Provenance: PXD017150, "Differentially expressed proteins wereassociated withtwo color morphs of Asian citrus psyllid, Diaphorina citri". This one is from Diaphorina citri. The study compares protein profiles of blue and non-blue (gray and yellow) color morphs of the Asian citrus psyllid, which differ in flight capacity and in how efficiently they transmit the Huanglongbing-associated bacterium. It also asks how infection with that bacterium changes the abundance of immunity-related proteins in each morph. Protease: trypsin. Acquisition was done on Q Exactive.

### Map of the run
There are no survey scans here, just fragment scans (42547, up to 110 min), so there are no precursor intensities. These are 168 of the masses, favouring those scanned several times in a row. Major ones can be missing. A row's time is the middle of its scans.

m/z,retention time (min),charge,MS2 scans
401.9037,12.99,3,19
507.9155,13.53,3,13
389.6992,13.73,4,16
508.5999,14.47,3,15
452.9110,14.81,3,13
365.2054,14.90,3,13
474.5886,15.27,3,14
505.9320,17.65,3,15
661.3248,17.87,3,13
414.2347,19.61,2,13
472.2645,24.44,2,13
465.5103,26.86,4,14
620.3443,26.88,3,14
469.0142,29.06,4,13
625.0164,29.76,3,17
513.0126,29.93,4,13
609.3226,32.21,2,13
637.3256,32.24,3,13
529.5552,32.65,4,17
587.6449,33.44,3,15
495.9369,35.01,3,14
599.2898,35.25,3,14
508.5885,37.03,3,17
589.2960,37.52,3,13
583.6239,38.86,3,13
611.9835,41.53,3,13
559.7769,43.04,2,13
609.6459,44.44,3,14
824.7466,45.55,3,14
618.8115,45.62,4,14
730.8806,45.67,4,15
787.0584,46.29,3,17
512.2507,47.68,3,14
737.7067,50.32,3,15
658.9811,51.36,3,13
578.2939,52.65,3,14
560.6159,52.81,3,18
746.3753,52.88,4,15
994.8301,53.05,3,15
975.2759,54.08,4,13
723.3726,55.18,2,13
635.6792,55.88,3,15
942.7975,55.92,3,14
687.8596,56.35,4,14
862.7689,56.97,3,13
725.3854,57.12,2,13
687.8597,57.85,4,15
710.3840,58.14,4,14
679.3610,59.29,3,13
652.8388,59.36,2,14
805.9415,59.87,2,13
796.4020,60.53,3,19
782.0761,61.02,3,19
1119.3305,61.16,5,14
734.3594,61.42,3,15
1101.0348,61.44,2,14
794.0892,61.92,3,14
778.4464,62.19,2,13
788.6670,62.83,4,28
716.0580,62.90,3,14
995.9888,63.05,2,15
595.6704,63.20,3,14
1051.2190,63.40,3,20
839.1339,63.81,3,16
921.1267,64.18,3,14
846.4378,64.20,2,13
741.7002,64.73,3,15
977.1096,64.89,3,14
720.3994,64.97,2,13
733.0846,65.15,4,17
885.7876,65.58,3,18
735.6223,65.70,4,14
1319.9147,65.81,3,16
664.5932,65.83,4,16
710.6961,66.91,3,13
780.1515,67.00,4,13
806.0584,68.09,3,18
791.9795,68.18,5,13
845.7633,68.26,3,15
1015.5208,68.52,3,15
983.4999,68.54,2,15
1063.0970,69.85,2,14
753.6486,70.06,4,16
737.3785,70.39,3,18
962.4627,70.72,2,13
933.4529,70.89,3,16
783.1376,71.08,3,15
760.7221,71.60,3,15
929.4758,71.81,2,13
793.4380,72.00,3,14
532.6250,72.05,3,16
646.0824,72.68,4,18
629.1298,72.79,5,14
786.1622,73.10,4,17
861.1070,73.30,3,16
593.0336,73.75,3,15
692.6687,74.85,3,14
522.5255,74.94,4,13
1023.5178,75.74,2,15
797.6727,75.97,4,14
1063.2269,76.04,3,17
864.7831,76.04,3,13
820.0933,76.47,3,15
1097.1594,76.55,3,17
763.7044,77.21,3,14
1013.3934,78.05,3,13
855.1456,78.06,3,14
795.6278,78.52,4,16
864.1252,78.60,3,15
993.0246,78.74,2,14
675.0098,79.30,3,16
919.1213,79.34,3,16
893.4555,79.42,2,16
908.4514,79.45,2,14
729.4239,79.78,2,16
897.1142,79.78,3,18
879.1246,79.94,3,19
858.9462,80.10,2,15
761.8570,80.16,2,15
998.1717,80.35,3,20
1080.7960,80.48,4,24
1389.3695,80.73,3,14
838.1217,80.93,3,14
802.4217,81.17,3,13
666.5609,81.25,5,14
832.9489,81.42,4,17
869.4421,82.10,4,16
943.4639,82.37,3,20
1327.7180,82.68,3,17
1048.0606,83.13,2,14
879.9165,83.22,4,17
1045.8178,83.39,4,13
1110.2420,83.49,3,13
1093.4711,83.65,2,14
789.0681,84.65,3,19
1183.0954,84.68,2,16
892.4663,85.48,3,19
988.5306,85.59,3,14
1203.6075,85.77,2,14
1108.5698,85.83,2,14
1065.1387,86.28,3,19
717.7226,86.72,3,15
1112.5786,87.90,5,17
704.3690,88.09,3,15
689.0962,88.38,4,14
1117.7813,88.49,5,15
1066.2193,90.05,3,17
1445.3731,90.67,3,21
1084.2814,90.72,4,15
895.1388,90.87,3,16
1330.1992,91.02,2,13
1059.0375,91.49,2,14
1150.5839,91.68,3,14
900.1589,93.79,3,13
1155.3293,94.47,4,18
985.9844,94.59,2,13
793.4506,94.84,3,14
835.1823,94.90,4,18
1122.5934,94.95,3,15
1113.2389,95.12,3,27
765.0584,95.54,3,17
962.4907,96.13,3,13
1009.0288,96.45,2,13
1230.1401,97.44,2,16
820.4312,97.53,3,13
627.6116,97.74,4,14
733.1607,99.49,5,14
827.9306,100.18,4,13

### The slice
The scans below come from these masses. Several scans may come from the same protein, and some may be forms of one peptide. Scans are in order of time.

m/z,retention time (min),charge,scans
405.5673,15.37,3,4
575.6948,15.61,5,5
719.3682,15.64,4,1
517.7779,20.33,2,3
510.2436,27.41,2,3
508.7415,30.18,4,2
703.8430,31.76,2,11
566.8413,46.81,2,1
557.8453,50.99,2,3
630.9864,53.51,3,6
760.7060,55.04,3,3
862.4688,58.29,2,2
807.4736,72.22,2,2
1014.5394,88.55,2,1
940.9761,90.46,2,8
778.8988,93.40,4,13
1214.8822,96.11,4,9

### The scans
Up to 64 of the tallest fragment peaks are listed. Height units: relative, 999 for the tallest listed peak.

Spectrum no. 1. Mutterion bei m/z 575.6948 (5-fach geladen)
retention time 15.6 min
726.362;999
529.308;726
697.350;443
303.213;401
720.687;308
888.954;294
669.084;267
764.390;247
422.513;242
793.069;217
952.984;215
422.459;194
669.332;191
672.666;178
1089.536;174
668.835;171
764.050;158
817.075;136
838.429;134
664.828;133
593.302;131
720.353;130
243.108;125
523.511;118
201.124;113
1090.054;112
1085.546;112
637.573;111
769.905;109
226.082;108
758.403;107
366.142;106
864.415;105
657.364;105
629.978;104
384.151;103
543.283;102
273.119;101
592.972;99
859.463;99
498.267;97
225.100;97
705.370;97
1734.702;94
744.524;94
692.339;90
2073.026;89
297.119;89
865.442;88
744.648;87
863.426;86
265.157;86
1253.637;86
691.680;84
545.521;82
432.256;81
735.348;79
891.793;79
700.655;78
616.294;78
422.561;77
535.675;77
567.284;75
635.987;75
Peptide call: ALQNASISGQQTHERPAPETTQPEKR (99%)
From: Proteasomal ubiquitin receptor ADRM1 homolog (LOC103507607, A0A1S3CZL3)
Assigned peaks:
726.362;999 (y19+++)
529.308;726 (y4+)
697.350;443 (y18+++)
303.213;401 (y2+)
720.687;308 (n/a)
888.954;294 (y15++)
669.084;267 (n/a)
764.390;247 (y20+++ 13C)
422.513;242 (n/a)
793.069;217 (y21+++)
952.984;215 (y16++)
422.459;194 (n/a)
669.332;191 (b13++ 13C)
672.666;178 (b19+++)
1089.536;174 (n/a)
668.835;171 (b13++)
764.050;158 (y20+++)
817.075;136 (n/a)
838.429;134 (y14++)
664.828;133 (n/a)
593.302;131 (y15+++ 13C)
720.353;130 (n/a)
243.108;125 (internal QN)
523.511;118 (n/a)
201.124;113 (internal SI)
1090.054;112 (n/a)
1085.546;112 (y9+)
637.573;111 (n/a)
769.905;109 (y13++)
226.082;108 (n/a)
758.403;107 (y6+)
366.142;106 (n/a)
864.415;105 (n/a)
657.364;105 (y5+)
629.978;104 (n/a)
384.151;103 (n/a)
543.283;102 (y9++)
273.119;101 (internal NAS)
592.972;99 (y15+++)
859.463;99 (y7+)
498.267;97 (b5+)
225.100;97 (n/a)
705.370;97 (y12++)
1734.702;94 (n/a)
744.524;94 (n/a)
692.339;90 (n/a)
2073.026;89 (y18-NH3+)
297.119;89 (n/a)
865.442;88 (n/a)
744.648;87 (n/a)
863.426;86 (n/a)
265.157;86 (y4++)
1253.637;86 (y11+)
691.680;84 (n/a)
545.521;82 (n/a)
432.256;81 (y3+)
735.348;79 (n/a)
891.793;79 (n/a)
700.655;78 (n/a)
616.294;78 (n/a)
422.561;77 (n/a)
535.675;77 (n/a)
567.284;75 (b6-H2O+)
635.987;75 (n/a)

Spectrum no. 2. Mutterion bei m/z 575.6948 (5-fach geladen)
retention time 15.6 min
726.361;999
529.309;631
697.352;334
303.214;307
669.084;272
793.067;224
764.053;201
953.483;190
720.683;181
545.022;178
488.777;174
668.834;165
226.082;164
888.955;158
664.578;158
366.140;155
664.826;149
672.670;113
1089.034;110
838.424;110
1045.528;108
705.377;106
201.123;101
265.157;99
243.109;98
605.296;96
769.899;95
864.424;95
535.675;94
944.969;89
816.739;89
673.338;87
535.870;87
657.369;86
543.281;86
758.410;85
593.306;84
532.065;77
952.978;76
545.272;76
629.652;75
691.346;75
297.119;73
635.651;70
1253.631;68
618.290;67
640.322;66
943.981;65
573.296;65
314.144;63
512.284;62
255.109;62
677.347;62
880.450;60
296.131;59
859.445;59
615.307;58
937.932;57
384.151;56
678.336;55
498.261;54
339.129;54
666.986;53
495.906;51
The same precursor as scan 1 and at about the same time. Recurring here: that scan's y13++, y14++, y15++, y16++, y18+++, y19+++, y20+++ and y21+++.
Peptide call: ALQNASISGQQTHERPAPETTQPEKR (99%)
From: Proteasomal ubiquitin receptor ADRM1 homolog (LOC103507607, A0A1S3CZL3)
Assigned peaks:
726.361;999 (y19+++)
529.309;631 (y4+)
697.352;334 (y18+++)
303.214;307 (y2+)
669.084;272 (n/a)
793.067;224 (y21+++)
764.053;201 (y20+++)
953.483;190 (b10-NH3+)
720.683;181 (n/a)
545.022;178 (n/a)
488.777;174 (n/a)
668.834;165 (b13++)
226.082;164 (n/a)
888.955;158 (y15++)
664.578;158 (n/a)
366.140;155 (n/a)
664.826;149 (n/a)
672.670;113 (b19+++)
1089.034;110 (y19++)
838.424;110 (y14++)
1045.528;108 (y18++)
705.377;106 (y12++)
201.123;101 (internal SI)
265.157;99 (y4++)
243.109;98 (internal QN)
605.296;96 (n/a)
769.899;95 (y13++)
864.424;95 (n/a)
535.675;94 (n/a)
944.969;89 (n/a)
816.739;89 (y22+++)
673.338;87 (n/a)
535.870;87 (n/a)
657.369;86 (y5+)
543.281;86 (y9++)
758.410;85 (y6+)
593.306;84 (n/a)
532.065;77 (n/a)
952.978;76 (y16++)
545.272;76 (n/a)
629.652;75 (b18+++)
691.346;75 (n/a)
297.119;73 (n/a)
635.651;70 (y16+++)
1253.631;68 (y11+)
618.290;67 (n/a)
640.322;66 (n/a)
943.981;65 (b18++)
573.296;65 (n/a)
314.144;63 (internal QNA)
512.284;62 (y4-NH3+)
255.109;62 (n/a)
677.347;62 (n/a)
880.450;60 (y15-NH3++)
296.131;59 (n/a)
859.445;59 (n/a)
615.307;58 (n/a)
937.932;57 (n/a)
384.151;56 (n/a)
678.336;55 (y17+++)
498.261;54 (b5+)
339.129;54 (n/a)
666.986;53 (n/a)
495.906;51 (n/a)

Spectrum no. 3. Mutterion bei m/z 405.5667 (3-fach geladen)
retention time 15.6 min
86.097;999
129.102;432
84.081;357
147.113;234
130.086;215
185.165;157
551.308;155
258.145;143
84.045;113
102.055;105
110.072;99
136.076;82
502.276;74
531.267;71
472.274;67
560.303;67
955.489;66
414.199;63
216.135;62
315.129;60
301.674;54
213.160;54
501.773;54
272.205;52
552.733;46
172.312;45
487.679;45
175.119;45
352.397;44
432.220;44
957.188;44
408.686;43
Peptide call: unassigned

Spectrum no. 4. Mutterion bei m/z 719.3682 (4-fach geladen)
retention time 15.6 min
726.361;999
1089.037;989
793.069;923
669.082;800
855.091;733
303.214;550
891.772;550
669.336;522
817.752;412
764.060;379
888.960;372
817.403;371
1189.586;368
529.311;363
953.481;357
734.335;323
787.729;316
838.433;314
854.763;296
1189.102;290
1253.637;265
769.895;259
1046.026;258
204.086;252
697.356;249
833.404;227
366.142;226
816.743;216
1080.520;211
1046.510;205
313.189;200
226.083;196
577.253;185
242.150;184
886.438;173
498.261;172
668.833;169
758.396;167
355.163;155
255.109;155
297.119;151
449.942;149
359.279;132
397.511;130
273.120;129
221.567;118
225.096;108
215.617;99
Same neutral mass as scan 1, at another charge and at about the same time. Recurring here: that scan's y11+, y13++, y14++, y15++, y18+++, y19+++, y20+++ and y21+++.
Peptide call: ALQNASISGQQTHERPAPETTQPEKR (90%)
From: Proteasomal ubiquitin receptor ADRM1 homolog (LOC103507607, A0A1S3CZL3)
Assigned peaks:
726.361;999 (y19+++)
1089.037;989 (y19++)
793.069;923 (y21+++)
669.082;800 (n/a)
855.091;733 (y23+++ 13C)
303.214;550 (y2+)
891.772;550 (n/a)
669.336;522 (n/a)
817.752;412 (n/a)
764.060;379 (y20+++)
888.960;372 (y15++)
817.403;371 (n/a)
1189.586;368 (n/a)
529.311;363 (y4+)
953.481;357 (b10-NH3+)
734.335;323 (n/a)
787.729;316 (n/a)
838.433;314 (y14++)
854.763;296 (y23+++)
1189.102;290 (y21++)
1253.637;265 (y11+)
769.895;259 (y13++)
1046.026;258 (n/a)
204.086;252 (n/a)
697.356;249 (y18+++)
833.404;227 (n/a)
366.142;226 (n/a)
816.743;216 (y22+++)
1080.520;211 (y19-NH3++)
1046.510;205 (n/a)
313.189;200 (b3+)
226.083;196 (n/a)
577.253;185 (n/a)
242.150;184 (internal LQ)
886.438;173 (b17-H2O++)
498.261;172 (b5+)
668.833;169 (b13++)
758.396;167 (n/a)
355.163;155 (internal QPE)
255.109;155 (internal NAS-H2O)
297.119;151 (n/a)
449.942;149 (n/a)
359.279;132 (n/a)
397.511;130 (n/a)
273.120;129 (internal NAS)
221.567;118 (n/a)
225.096;108 (n/a)
215.617;99 (n/a)

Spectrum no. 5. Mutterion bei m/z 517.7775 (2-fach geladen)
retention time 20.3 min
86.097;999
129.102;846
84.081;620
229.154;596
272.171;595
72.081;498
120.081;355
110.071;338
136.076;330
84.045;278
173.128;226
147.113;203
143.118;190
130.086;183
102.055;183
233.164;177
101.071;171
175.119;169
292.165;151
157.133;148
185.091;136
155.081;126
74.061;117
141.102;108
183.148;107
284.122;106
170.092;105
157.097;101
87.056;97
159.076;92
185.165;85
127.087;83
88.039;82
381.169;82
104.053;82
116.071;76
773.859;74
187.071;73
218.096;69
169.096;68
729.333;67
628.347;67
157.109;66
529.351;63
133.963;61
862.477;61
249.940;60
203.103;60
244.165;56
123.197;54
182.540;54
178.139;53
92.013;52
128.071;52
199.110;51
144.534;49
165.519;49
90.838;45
Peptide call: not identified

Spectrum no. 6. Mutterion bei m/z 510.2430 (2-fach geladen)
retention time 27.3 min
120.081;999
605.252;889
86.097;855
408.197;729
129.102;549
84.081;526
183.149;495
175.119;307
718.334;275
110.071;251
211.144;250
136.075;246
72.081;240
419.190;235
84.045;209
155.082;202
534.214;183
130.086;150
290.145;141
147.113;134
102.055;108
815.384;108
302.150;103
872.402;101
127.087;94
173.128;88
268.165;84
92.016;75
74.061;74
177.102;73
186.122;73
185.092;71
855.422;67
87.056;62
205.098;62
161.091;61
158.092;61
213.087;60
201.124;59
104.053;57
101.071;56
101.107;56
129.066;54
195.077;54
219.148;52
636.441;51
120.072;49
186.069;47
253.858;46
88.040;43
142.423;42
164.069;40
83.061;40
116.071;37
Peptide call: unidentified

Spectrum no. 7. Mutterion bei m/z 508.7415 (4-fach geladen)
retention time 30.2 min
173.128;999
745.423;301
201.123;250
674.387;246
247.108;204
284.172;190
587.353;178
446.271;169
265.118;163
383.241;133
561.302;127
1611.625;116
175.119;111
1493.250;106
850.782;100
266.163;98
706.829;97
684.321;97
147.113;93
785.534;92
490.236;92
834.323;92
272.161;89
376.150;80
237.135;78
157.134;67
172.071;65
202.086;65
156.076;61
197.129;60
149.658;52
Peptide call: not identified

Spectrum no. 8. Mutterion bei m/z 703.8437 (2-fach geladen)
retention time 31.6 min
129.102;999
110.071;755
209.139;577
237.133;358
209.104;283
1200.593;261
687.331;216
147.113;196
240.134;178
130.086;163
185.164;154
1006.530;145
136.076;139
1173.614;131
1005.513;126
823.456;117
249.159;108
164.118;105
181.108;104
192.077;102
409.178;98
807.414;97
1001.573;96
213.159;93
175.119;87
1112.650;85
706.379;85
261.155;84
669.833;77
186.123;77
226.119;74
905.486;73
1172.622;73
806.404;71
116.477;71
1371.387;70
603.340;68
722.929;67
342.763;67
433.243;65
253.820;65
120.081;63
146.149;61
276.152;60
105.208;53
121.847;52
Peptide call: unassigned

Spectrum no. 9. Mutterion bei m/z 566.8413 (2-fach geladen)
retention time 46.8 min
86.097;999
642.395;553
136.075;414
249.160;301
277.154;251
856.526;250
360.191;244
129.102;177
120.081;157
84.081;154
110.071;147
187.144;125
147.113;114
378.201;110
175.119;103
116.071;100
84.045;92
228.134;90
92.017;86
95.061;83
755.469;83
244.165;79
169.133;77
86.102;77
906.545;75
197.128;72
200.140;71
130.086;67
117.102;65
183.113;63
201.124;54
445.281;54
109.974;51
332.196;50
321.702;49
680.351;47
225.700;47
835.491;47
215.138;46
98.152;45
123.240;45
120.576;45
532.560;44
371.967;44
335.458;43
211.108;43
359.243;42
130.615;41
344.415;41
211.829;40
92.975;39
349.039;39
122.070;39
Peptide call: IYTIPVSALR (99%)
From: Protein yellow (LOC103514797, A0A3Q0J4Q6)
Assigned peaks:
86.097;999 (imm L/I)
642.395;553 (y6+)
136.075;414 (imm Y)
249.160;301 (a2+)
277.154;251 (b2+)
856.526;250 (y8+)
360.191;244 (b3-H2O+)
129.102;177 (n/a)
120.081;157 (n/a)
84.081;154 (n/a)
110.071;147 (n/a)
187.144;125 (internal TI-CO)
147.113;114 (n/a)
378.201;110 (b3+)
175.119;103 (y1+)
116.071;100 (n/a)
84.045;92 (n/a)
228.134;90 (n/a)
92.017;86 (n/a)
95.061;83 (n/a)
755.469;83 (y7+)
244.165;79 (n/a)
169.133;77 (internal PV-CO)
86.102;77 (n/a)
906.545;75 (n/a)
197.128;72 (internal PV)
200.140;71 (n/a)
130.086;67 (n/a)
117.102;65 (n/a)
183.113;63 (n/a)
201.124;54 (n/a)
445.281;54 (n/a)
109.974;51 (n/a)
332.196;50 (n/a)
321.702;49 (y6++)
680.351;47 (n/a)
225.700;47 (n/a)
835.491;47 (n/a)
215.138;46 (internal TI)
98.152;45 (n/a)
123.240;45 (n/a)
120.576;45 (n/a)
532.560;44 (n/a)
371.967;44 (n/a)
335.458;43 (n/a)
211.108;43 (n/a)
359.243;42 (y3+)
130.615;41 (n/a)
344.415;41 (n/a)
211.829;40 (n/a)
92.975;39 (n/a)
349.039;39 (n/a)
122.070;39 (n/a)

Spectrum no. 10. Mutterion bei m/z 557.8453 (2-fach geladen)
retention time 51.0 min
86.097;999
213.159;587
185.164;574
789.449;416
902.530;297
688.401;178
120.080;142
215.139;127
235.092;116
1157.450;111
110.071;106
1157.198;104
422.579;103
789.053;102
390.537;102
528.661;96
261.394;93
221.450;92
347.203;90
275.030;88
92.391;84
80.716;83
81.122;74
Peptide call: LVKDSTKPVK (60%)
From: Dentin sialophosphoprotein-like (LOC103504837, A0A1S4ET42), if the peptide is right
Assigned peaks:
86.097;999 (imm L/I)
213.159;587 (b2+)
185.164;574 (a2+)
789.449;416 (n/a)
902.530;297 (y8+)
688.401;178 (n/a)
120.080;142 (n/a)
215.139;127 (n/a)
235.092;116 (n/a)
1157.450;111 (n/a)
110.071;106 (n/a)
1157.198;104 (n/a)
422.579;103 (n/a)
789.053;102 (n/a)
390.537;102 (n/a)
528.661;96 (n/a)
261.394;93 (n/a)
221.450;92 (n/a)
347.203;90 (n/a)
275.030;88 (n/a)
92.391;84 (n/a)
80.716;83 (n/a)
81.122;74 (n/a)

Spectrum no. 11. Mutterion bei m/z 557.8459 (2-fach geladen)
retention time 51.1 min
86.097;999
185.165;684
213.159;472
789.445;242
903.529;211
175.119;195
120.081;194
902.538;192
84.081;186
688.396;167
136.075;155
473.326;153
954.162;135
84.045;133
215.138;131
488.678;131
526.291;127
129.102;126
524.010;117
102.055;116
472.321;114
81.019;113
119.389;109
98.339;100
Peptide call: LVKDSTKPVK (60%)
From: Dentin sialophosphoprotein-like (LOC103504837, A0A1S4ET42), if the peptide is right
Assigned peaks:
86.097;999 (imm L/I)
185.165;684 (a2+)
213.159;472 (b2+)
789.445;242 (n/a)
903.529;211 (n/a)
175.119;195 (n/a)
120.081;194 (n/a)
902.538;192 (y8+)
84.081;186 (imm K-NH3)
688.396;167 (n/a)
136.075;155 (n/a)
473.326;153 (n/a)
954.162;135 (n/a)
84.045;133 (n/a)
215.138;131 (n/a)
488.678;131 (n/a)
526.291;127 (b5-NH3+)
129.102;126 (y1-H2O+)
524.010;117 (n/a)
102.055;116 (n/a)
472.321;114 (n/a)
81.019;113 (n/a)
119.389;109 (n/a)
98.339;100 (n/a)

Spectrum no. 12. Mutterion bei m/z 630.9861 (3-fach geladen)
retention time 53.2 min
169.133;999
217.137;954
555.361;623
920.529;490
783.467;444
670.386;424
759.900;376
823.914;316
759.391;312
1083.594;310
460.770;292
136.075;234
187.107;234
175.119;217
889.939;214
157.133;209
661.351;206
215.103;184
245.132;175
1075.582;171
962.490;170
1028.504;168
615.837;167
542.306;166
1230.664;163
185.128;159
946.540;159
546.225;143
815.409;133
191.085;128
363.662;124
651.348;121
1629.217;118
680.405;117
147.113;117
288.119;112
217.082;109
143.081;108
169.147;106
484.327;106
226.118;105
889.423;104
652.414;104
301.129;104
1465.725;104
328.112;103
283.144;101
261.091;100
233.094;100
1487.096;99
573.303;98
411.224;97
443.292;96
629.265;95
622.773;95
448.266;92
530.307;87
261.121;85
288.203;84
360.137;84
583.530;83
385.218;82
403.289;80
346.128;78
Peptide call: unknown

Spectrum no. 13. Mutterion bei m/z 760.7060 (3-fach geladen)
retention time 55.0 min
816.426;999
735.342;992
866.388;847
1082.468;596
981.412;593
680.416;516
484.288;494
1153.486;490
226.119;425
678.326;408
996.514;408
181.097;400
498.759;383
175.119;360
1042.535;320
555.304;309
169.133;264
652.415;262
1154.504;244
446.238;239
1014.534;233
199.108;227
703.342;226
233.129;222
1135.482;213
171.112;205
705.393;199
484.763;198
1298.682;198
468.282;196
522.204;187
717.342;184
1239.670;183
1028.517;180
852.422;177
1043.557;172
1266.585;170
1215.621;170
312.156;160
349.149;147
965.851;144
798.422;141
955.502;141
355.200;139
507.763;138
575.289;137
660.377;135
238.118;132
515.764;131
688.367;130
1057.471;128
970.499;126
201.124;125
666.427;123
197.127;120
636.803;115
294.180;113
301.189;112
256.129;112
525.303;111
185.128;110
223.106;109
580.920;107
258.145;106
Peptide call: none found

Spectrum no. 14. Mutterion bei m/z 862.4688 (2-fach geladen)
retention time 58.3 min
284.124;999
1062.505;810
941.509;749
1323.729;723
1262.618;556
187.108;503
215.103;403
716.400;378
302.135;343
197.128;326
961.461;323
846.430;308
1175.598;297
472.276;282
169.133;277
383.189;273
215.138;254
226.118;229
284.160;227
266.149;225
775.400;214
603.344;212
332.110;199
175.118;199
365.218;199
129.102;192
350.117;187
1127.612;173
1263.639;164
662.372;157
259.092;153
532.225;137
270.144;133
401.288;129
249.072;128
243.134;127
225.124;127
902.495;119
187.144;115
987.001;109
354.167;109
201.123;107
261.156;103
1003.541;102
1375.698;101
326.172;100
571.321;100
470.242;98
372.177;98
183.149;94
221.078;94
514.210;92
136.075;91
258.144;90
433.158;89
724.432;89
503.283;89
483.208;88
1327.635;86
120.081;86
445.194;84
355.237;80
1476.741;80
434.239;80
Peptide call: DVSVPVSVPQPFPVEK (90%)
From: Calphotin-like (LOC103518332, A0A3Q0JGJ1)
Assigned peaks:
284.124;999 (b3-H2O+)
1062.505;810 (n/a)
941.509;749 (y8+)
1323.729;723 (y12+)
1262.618;556 (n/a)
187.108;503 (a2+)
215.103;403 (b2+)
716.400;378 (y6+)
302.135;343 (b3+)
197.128;326 (n/a)
961.461;323 (n/a)
846.430;308 (n/a)
1175.598;297 (n/a)
472.276;282 (y4+)
169.133;277 (n/a)
383.189;273 (b4-H2O+)
215.138;254 (n/a)
226.118;229 (n/a)
284.160;227 (internal SVP)
266.149;225 (internal SVP-H2O)
775.400;214 (n/a)
603.344;212 (n/a)
332.110;199 (n/a)
175.118;199 (n/a)
365.218;199 (n/a)
129.102;192 (y1-H2O+)
350.117;187 (n/a)
1127.612;173 (y10+)
1263.639;164 (n/a)
662.372;157 (y12++)
259.092;153 (n/a)
532.225;137 (n/a)
270.144;133 (n/a)
401.288;129 (n/a)
249.072;128 (n/a)
243.134;127 (n/a)
225.124;127 (n/a)
902.495;119 (n/a)
187.144;115 (n/a)
987.001;109 (n/a)
354.167;109 (n/a)
201.123;107 (n/a)
261.156;103 (n/a)
1003.541;102 (n/a)
1375.698;101 (n/a)
326.172;100 (internal PVE)
571.321;100 (n/a)
470.242;98 (internal PQPF)
372.177;98 (n/a)
183.149;94 (n/a)
221.078;94 (n/a)
514.210;92 (n/a)
136.075;91 (n/a)
258.144;90 (y2-H2O+)
433.158;89 (n/a)
724.432;89 (n/a)
503.283;89 (n/a)
483.208;88 (n/a)
1327.635;86 (n/a)
120.081;86 (imm F)
445.194;84 (n/a)
355.237;80 (n/a)
1476.741;80 (n/a)
434.239;80 (n/a)

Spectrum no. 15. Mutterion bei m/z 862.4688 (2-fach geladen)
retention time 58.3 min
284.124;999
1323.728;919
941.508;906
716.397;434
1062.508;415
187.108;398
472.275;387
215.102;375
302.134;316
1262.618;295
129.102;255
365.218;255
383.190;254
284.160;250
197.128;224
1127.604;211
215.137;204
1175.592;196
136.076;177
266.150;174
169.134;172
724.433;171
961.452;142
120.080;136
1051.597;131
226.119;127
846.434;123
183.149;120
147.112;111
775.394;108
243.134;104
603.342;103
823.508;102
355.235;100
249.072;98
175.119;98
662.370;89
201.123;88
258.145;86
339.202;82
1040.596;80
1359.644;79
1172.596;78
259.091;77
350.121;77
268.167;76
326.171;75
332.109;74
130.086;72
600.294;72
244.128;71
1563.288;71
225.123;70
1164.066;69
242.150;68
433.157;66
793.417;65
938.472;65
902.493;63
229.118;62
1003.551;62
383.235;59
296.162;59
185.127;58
Same precursor as scan 14 and at about the same time. The peaks in common include scan 14's b2+, b3+, y4+, y6+, y8+, y10+, y12+ and y12++.
Peptide call: DVSVPVSVPQPFPVEK (99%)
From: Calphotin-like (LOC103518332, A0A3Q0JGJ1)
Assigned peaks:
284.124;999 (b3-H2O+)
1323.728;919 (y12+)
941.508;906 (y8+)
716.397;434 (y6+)
1062.508;415 (n/a)
187.108;398 (a2+)
472.275;387 (y4+)
215.102;375 (b2+)
302.134;316 (b3+)
1262.618;295 (n/a)
129.102;255 (y1-H2O+)
365.218;255 (n/a)
383.190;254 (b4-H2O+)
284.160;250 (internal SVP)
197.128;224 (internal VP)
1127.604;211 (y10+)
215.137;204 (n/a)
1175.592;196 (n/a)
136.076;177 (n/a)
266.150;174 (internal SVP-H2O)
169.134;172 (internal VP-CO)
724.433;171 (n/a)
961.452;142 (n/a)
120.080;136 (imm F)
1051.597;131 (n/a)
226.119;127 (internal PQ)
846.434;123 (n/a)
183.149;120 (n/a)
147.112;111 (y1+)
775.394;108 (n/a)
243.134;104 (n/a)
603.342;103 (n/a)
823.508;102 (n/a)
355.235;100 (n/a)
249.072;98 (n/a)
175.119;98 (n/a)
662.370;89 (y12++)
201.123;88 (internal VE-CO)
258.145;86 (y2-H2O+)
339.202;82 (n/a)
1040.596;80 (n/a)
1359.644;79 (n/a)
1172.596;78 (n/a)
259.091;77 (n/a)
350.121;77 (n/a)
268.167;76 (n/a)
326.171;75 (internal PVE)
332.109;74 (n/a)
130.086;72 (y1-NH3+)
600.294;72 (n/a)
244.128;71 (n/a)
1563.288;71 (n/a)
225.123;70 (n/a)
1164.066;69 (n/a)
242.150;68 (n/a)
433.157;66 (n/a)
793.417;65 (n/a)
938.472;65 (n/a)
902.493;63 (n/a)
229.118;62 (internal VE)
1003.551;62 (n/a)
383.235;59 (n/a)
296.162;59 (n/a)
185.127;58 (n/a)

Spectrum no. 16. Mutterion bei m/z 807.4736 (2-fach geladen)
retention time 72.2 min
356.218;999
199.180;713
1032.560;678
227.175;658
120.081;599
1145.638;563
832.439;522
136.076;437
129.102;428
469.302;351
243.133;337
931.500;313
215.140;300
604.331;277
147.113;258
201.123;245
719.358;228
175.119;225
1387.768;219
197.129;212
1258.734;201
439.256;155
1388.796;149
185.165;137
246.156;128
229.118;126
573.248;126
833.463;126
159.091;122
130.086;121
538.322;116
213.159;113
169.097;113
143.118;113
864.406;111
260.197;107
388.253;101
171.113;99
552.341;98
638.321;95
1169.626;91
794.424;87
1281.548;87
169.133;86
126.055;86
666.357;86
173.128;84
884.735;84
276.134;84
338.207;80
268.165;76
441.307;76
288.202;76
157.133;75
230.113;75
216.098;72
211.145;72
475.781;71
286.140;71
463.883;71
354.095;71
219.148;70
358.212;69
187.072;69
Peptide call: IIEILTVIDTDQLK (99%)
From: Uncharacterized protein LOC103522509 (LOC103522509, A0A3Q0JJ51)
Assigned peaks:
356.218;999 (b3+)
199.180;713 (a2+)
1032.560;678 (y9+)
227.175;658 (b2+)
120.081;599 (n/a)
1145.638;563 (y10+)
832.439;522 (y7+)
136.076;437 (n/a)
129.102;428 (y1-H2O+)
469.302;351 (b4+)
243.133;337 (internal IE)
931.500;313 (y8+)
215.140;300 (internal LT)
604.331;277 (y5+)
147.113;258 (y1+)
201.123;245 (internal TV)
719.358;228 (y6+)
175.119;225 (n/a)
1387.768;219 (y12+)
197.129;212 (internal LT-H2O)
1258.734;201 (y11+)
439.256;155 (n/a)
1388.796;149 (n/a)
185.165;137 (internal VI-CO)
246.156;128 (n/a)
229.118;126 (internal ID)
573.248;126 (n/a)
833.463;126 (n/a)
159.091;122 (n/a)
130.086;121 (y1-NH3+)
538.322;116 (n/a)
213.159;113 (internal VI)
169.097;113 (n/a)
143.118;113 (n/a)
864.406;111 (n/a)
260.197;107 (y2+)
388.253;101 (y3+)
171.113;99 (n/a)
552.341;98 (n/a)
638.321;95 (n/a)
1169.626;91 (n/a)
794.424;87 (n/a)
1281.548;87 (n/a)
169.133;86 (n/a)
126.055;86 (n/a)
666.357;86 (n/a)
173.128;84 (internal TV-CO)
884.735;84 (n/a)
276.134;84 (n/a)
338.207;80 (b3-H2O+)
268.165;76 (n/a)
441.307;76 (a4+)
288.202;76 (n/a)
157.133;75 (n/a)
230.113;75 (n/a)
216.098;72 (n/a)
211.145;72 (n/a)
475.781;71 (n/a)
286.140;71 (n/a)
463.883;71 (n/a)
354.095;71 (n/a)
219.148;70 (n/a)
358.212;69 (n/a)
187.072;69 (n/a)

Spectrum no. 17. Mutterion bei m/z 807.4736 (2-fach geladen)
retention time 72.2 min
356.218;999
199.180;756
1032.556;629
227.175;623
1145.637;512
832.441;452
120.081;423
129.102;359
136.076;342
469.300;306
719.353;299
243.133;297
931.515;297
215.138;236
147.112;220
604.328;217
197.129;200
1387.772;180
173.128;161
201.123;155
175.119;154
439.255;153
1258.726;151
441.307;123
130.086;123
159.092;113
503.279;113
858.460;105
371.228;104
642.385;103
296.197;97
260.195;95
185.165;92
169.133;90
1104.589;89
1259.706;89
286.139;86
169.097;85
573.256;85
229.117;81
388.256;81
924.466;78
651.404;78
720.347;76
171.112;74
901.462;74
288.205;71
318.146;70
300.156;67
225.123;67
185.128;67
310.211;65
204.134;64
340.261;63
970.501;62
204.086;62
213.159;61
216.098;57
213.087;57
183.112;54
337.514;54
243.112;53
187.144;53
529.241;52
The same precursor as scan 16 and at about the same time. Recurring here: that scan's y5+, y6+, y7+, y8+, y9+, y10+, y11+ and y12+.
Peptide call: IIEILTVIDTDQLK (99%)
From: Uncharacterized protein LOC103522509 (LOC103522509, A0A3Q0JJ51)
Assigned peaks:
356.218;999 (b3+)
199.180;756 (a2+)
1032.556;629 (y9+)
227.175;623 (b2+)
1145.637;512 (y10+)
832.441;452 (y7+)
120.081;423 (n/a)
129.102;359 (y1-H2O+)
136.076;342 (n/a)
469.300;306 (b4+)
719.353;299 (y6+)
243.133;297 (internal IE)
931.515;297 (y8+)
215.138;236 (internal LT)
147.112;220 (y1+)
604.328;217 (y5+)
197.129;200 (internal LT-H2O)
1387.772;180 (y12+)
173.128;161 (internal TV-CO)
201.123;155 (internal TV)
175.119;154 (n/a)
439.255;153 (n/a)
1258.726;151 (y11+)
441.307;123 (a4+)
130.086;123 (y1-NH3+)
159.092;113 (n/a)
503.279;113 (y4+)
858.460;105 (n/a)
371.228;104 (y3-NH3+)
642.385;103 (n/a)
296.197;97 (n/a)
260.195;95 (y2+)
185.165;92 (internal VI-CO)
169.133;90 (n/a)
1104.589;89 (n/a)
1259.706;89 (n/a)
286.139;86 (n/a)
169.097;85 (n/a)
573.256;85 (n/a)
229.117;81 (internal ID)
388.256;81 (y3+)
924.466;78 (n/a)
651.404;78 (n/a)
720.347;76 (n/a)
171.112;74 (n/a)
901.462;74 (n/a)
288.205;71 (n/a)
318.146;70 (n/a)
300.156;67 (n/a)
225.123;67 (internal IE-H2O)
185.128;67 (n/a)
310.211;65 (n/a)
204.134;64 (n/a)
340.261;63 (n/a)
970.501;62 (n/a)
204.086;62 (n/a)
213.159;61 (internal VI)
216.098;57 (n/a)
213.087;57 (n/a)
183.112;54 (internal TV-H2O)
337.514;54 (n/a)
243.112;53 (n/a)
187.144;53 (internal LT-CO)
529.241;52 (n/a)

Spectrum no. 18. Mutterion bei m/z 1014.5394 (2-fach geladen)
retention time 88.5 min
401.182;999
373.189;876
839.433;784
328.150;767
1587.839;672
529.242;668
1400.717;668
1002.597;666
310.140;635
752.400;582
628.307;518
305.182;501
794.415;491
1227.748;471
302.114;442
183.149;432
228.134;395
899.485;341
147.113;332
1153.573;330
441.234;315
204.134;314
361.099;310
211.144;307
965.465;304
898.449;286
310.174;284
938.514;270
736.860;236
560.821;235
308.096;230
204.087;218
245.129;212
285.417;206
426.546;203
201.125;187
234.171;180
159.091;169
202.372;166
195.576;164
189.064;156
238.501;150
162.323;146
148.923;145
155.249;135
Peptide call: (ac)-STPLPC(mmts)NPKPFLNLLTGK (90%)
From: Sm protein F (LOC103509919, A0A1S3D255)
Assigned peaks:
401.182;999 (n/a)
373.189;876 (n/a)
839.433;784 (n/a)
328.150;767 (b3+)
1587.839;672 (y14+)
529.242;668 (n/a)
1400.717;668 (n/a)
1002.597;666 (y9+)
310.140;635 (b3-H2O+)
752.400;582 (n/a)
628.307;518 (n/a)
305.182;501 (y3+)
794.415;491 (y14++)
1227.748;471 (y11+)
302.114;442 (n/a)
183.149;432 (n/a)
228.134;395 (n/a)
899.485;341 (y16++)
147.113;332 (y1+)
1153.573;330 (n/a)
441.234;315 (b4+)
204.134;314 (y2+)
361.099;310 (internal PC(mmts)N)
211.144;307 (n/a)
965.465;304 (n/a)
898.449;286 (n/a)
310.174;284 (n/a)
938.514;270 (n/a)
736.860;236 (n/a)
560.821;235 (n/a)
308.096;230 (n/a)
204.087;218 (n/a)
245.129;212 (n/a)
285.417;206 (n/a)
426.546;203 (n/a)
201.125;187 (n/a)
234.171;180 (n/a)
159.091;169 (n/a)
202.372;166 (n/a)
195.576;164 (n/a)
189.064;156 (n/a)
238.501;150 (n/a)
162.323;146 (n/a)
148.923;145 (n/a)
155.249;135 (n/a)

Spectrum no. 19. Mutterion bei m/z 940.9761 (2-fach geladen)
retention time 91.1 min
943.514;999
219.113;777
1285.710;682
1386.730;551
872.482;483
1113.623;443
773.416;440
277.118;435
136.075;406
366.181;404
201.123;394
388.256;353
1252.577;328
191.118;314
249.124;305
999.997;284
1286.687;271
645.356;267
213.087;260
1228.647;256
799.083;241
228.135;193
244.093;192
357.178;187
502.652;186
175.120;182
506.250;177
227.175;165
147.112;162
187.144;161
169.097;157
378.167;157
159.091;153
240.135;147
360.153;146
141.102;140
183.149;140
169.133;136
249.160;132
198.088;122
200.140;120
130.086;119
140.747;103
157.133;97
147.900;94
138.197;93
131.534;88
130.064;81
Peptide call: unknown

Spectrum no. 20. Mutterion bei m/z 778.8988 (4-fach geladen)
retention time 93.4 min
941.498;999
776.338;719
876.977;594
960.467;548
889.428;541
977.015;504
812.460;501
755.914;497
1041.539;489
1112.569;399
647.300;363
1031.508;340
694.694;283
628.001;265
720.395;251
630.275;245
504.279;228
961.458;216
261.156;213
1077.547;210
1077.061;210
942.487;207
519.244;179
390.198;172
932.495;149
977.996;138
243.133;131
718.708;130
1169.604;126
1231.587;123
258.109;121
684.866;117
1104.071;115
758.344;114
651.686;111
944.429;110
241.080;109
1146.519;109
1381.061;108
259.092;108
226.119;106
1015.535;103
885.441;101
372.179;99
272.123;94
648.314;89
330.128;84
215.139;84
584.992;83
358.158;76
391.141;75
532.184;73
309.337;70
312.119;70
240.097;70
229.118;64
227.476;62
Peptide call: no confident match

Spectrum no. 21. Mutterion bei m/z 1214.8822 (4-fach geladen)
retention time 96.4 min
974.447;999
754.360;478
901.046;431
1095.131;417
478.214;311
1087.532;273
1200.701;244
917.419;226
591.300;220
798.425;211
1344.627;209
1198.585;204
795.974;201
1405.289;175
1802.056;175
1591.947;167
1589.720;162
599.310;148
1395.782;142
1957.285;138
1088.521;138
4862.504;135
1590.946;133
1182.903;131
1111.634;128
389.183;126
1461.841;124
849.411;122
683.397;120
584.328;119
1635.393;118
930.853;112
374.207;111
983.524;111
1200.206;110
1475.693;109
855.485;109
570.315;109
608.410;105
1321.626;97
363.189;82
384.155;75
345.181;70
Peptide call: no reliable match

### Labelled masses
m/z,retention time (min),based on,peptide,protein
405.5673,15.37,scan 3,unlabelled,-
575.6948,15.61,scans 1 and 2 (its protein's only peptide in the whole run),ALQNASISGQQTHERPAPETTQPEKR,Proteasomal ubiquitin receptor ADRM1 homolog (A0A1S3CZL3) (rests on one peptide)
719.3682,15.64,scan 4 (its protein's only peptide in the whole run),ALQNASISGQQTHERPAPETTQPEKR,Proteasomal ubiquitin receptor ADRM1 homolog (A0A1S3CZL3) (rests on one peptide)
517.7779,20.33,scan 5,unlabelled,-
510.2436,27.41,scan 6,unlabelled,-
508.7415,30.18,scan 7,unlabelled,-
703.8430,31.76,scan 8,unlabelled,-
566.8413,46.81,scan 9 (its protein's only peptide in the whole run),IYTIPVSALR,Protein yellow (A0A3Q0J4Q6) (rests on one peptide)
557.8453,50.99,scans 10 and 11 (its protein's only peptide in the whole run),LVKDSTKPVK (uncertain),"Dentin sialophosphoprotein-like (A0A1S4ET42), if the peptide is right (rests on one peptide)"
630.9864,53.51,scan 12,unlabelled,-
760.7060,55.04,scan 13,unlabelled,-
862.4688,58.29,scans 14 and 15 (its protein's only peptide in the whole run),DVSVPVSVPQPFPVEK,Calphotin-like (A0A3Q0JGJ1) (rests on one peptide)
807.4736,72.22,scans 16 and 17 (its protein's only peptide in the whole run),IIEILTVIDTDQLK,Uncharacterized protein LOC103522509 (A0A3Q0JJ51) (rests on one peptide)
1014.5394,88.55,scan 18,(ac)-STPLPC(mmts)NPKPFLNLLTGK,Sm protein F (A0A1S3D255)
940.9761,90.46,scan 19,unlabelled,-
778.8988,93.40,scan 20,unlabelled,-
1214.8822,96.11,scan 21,unlabelled,-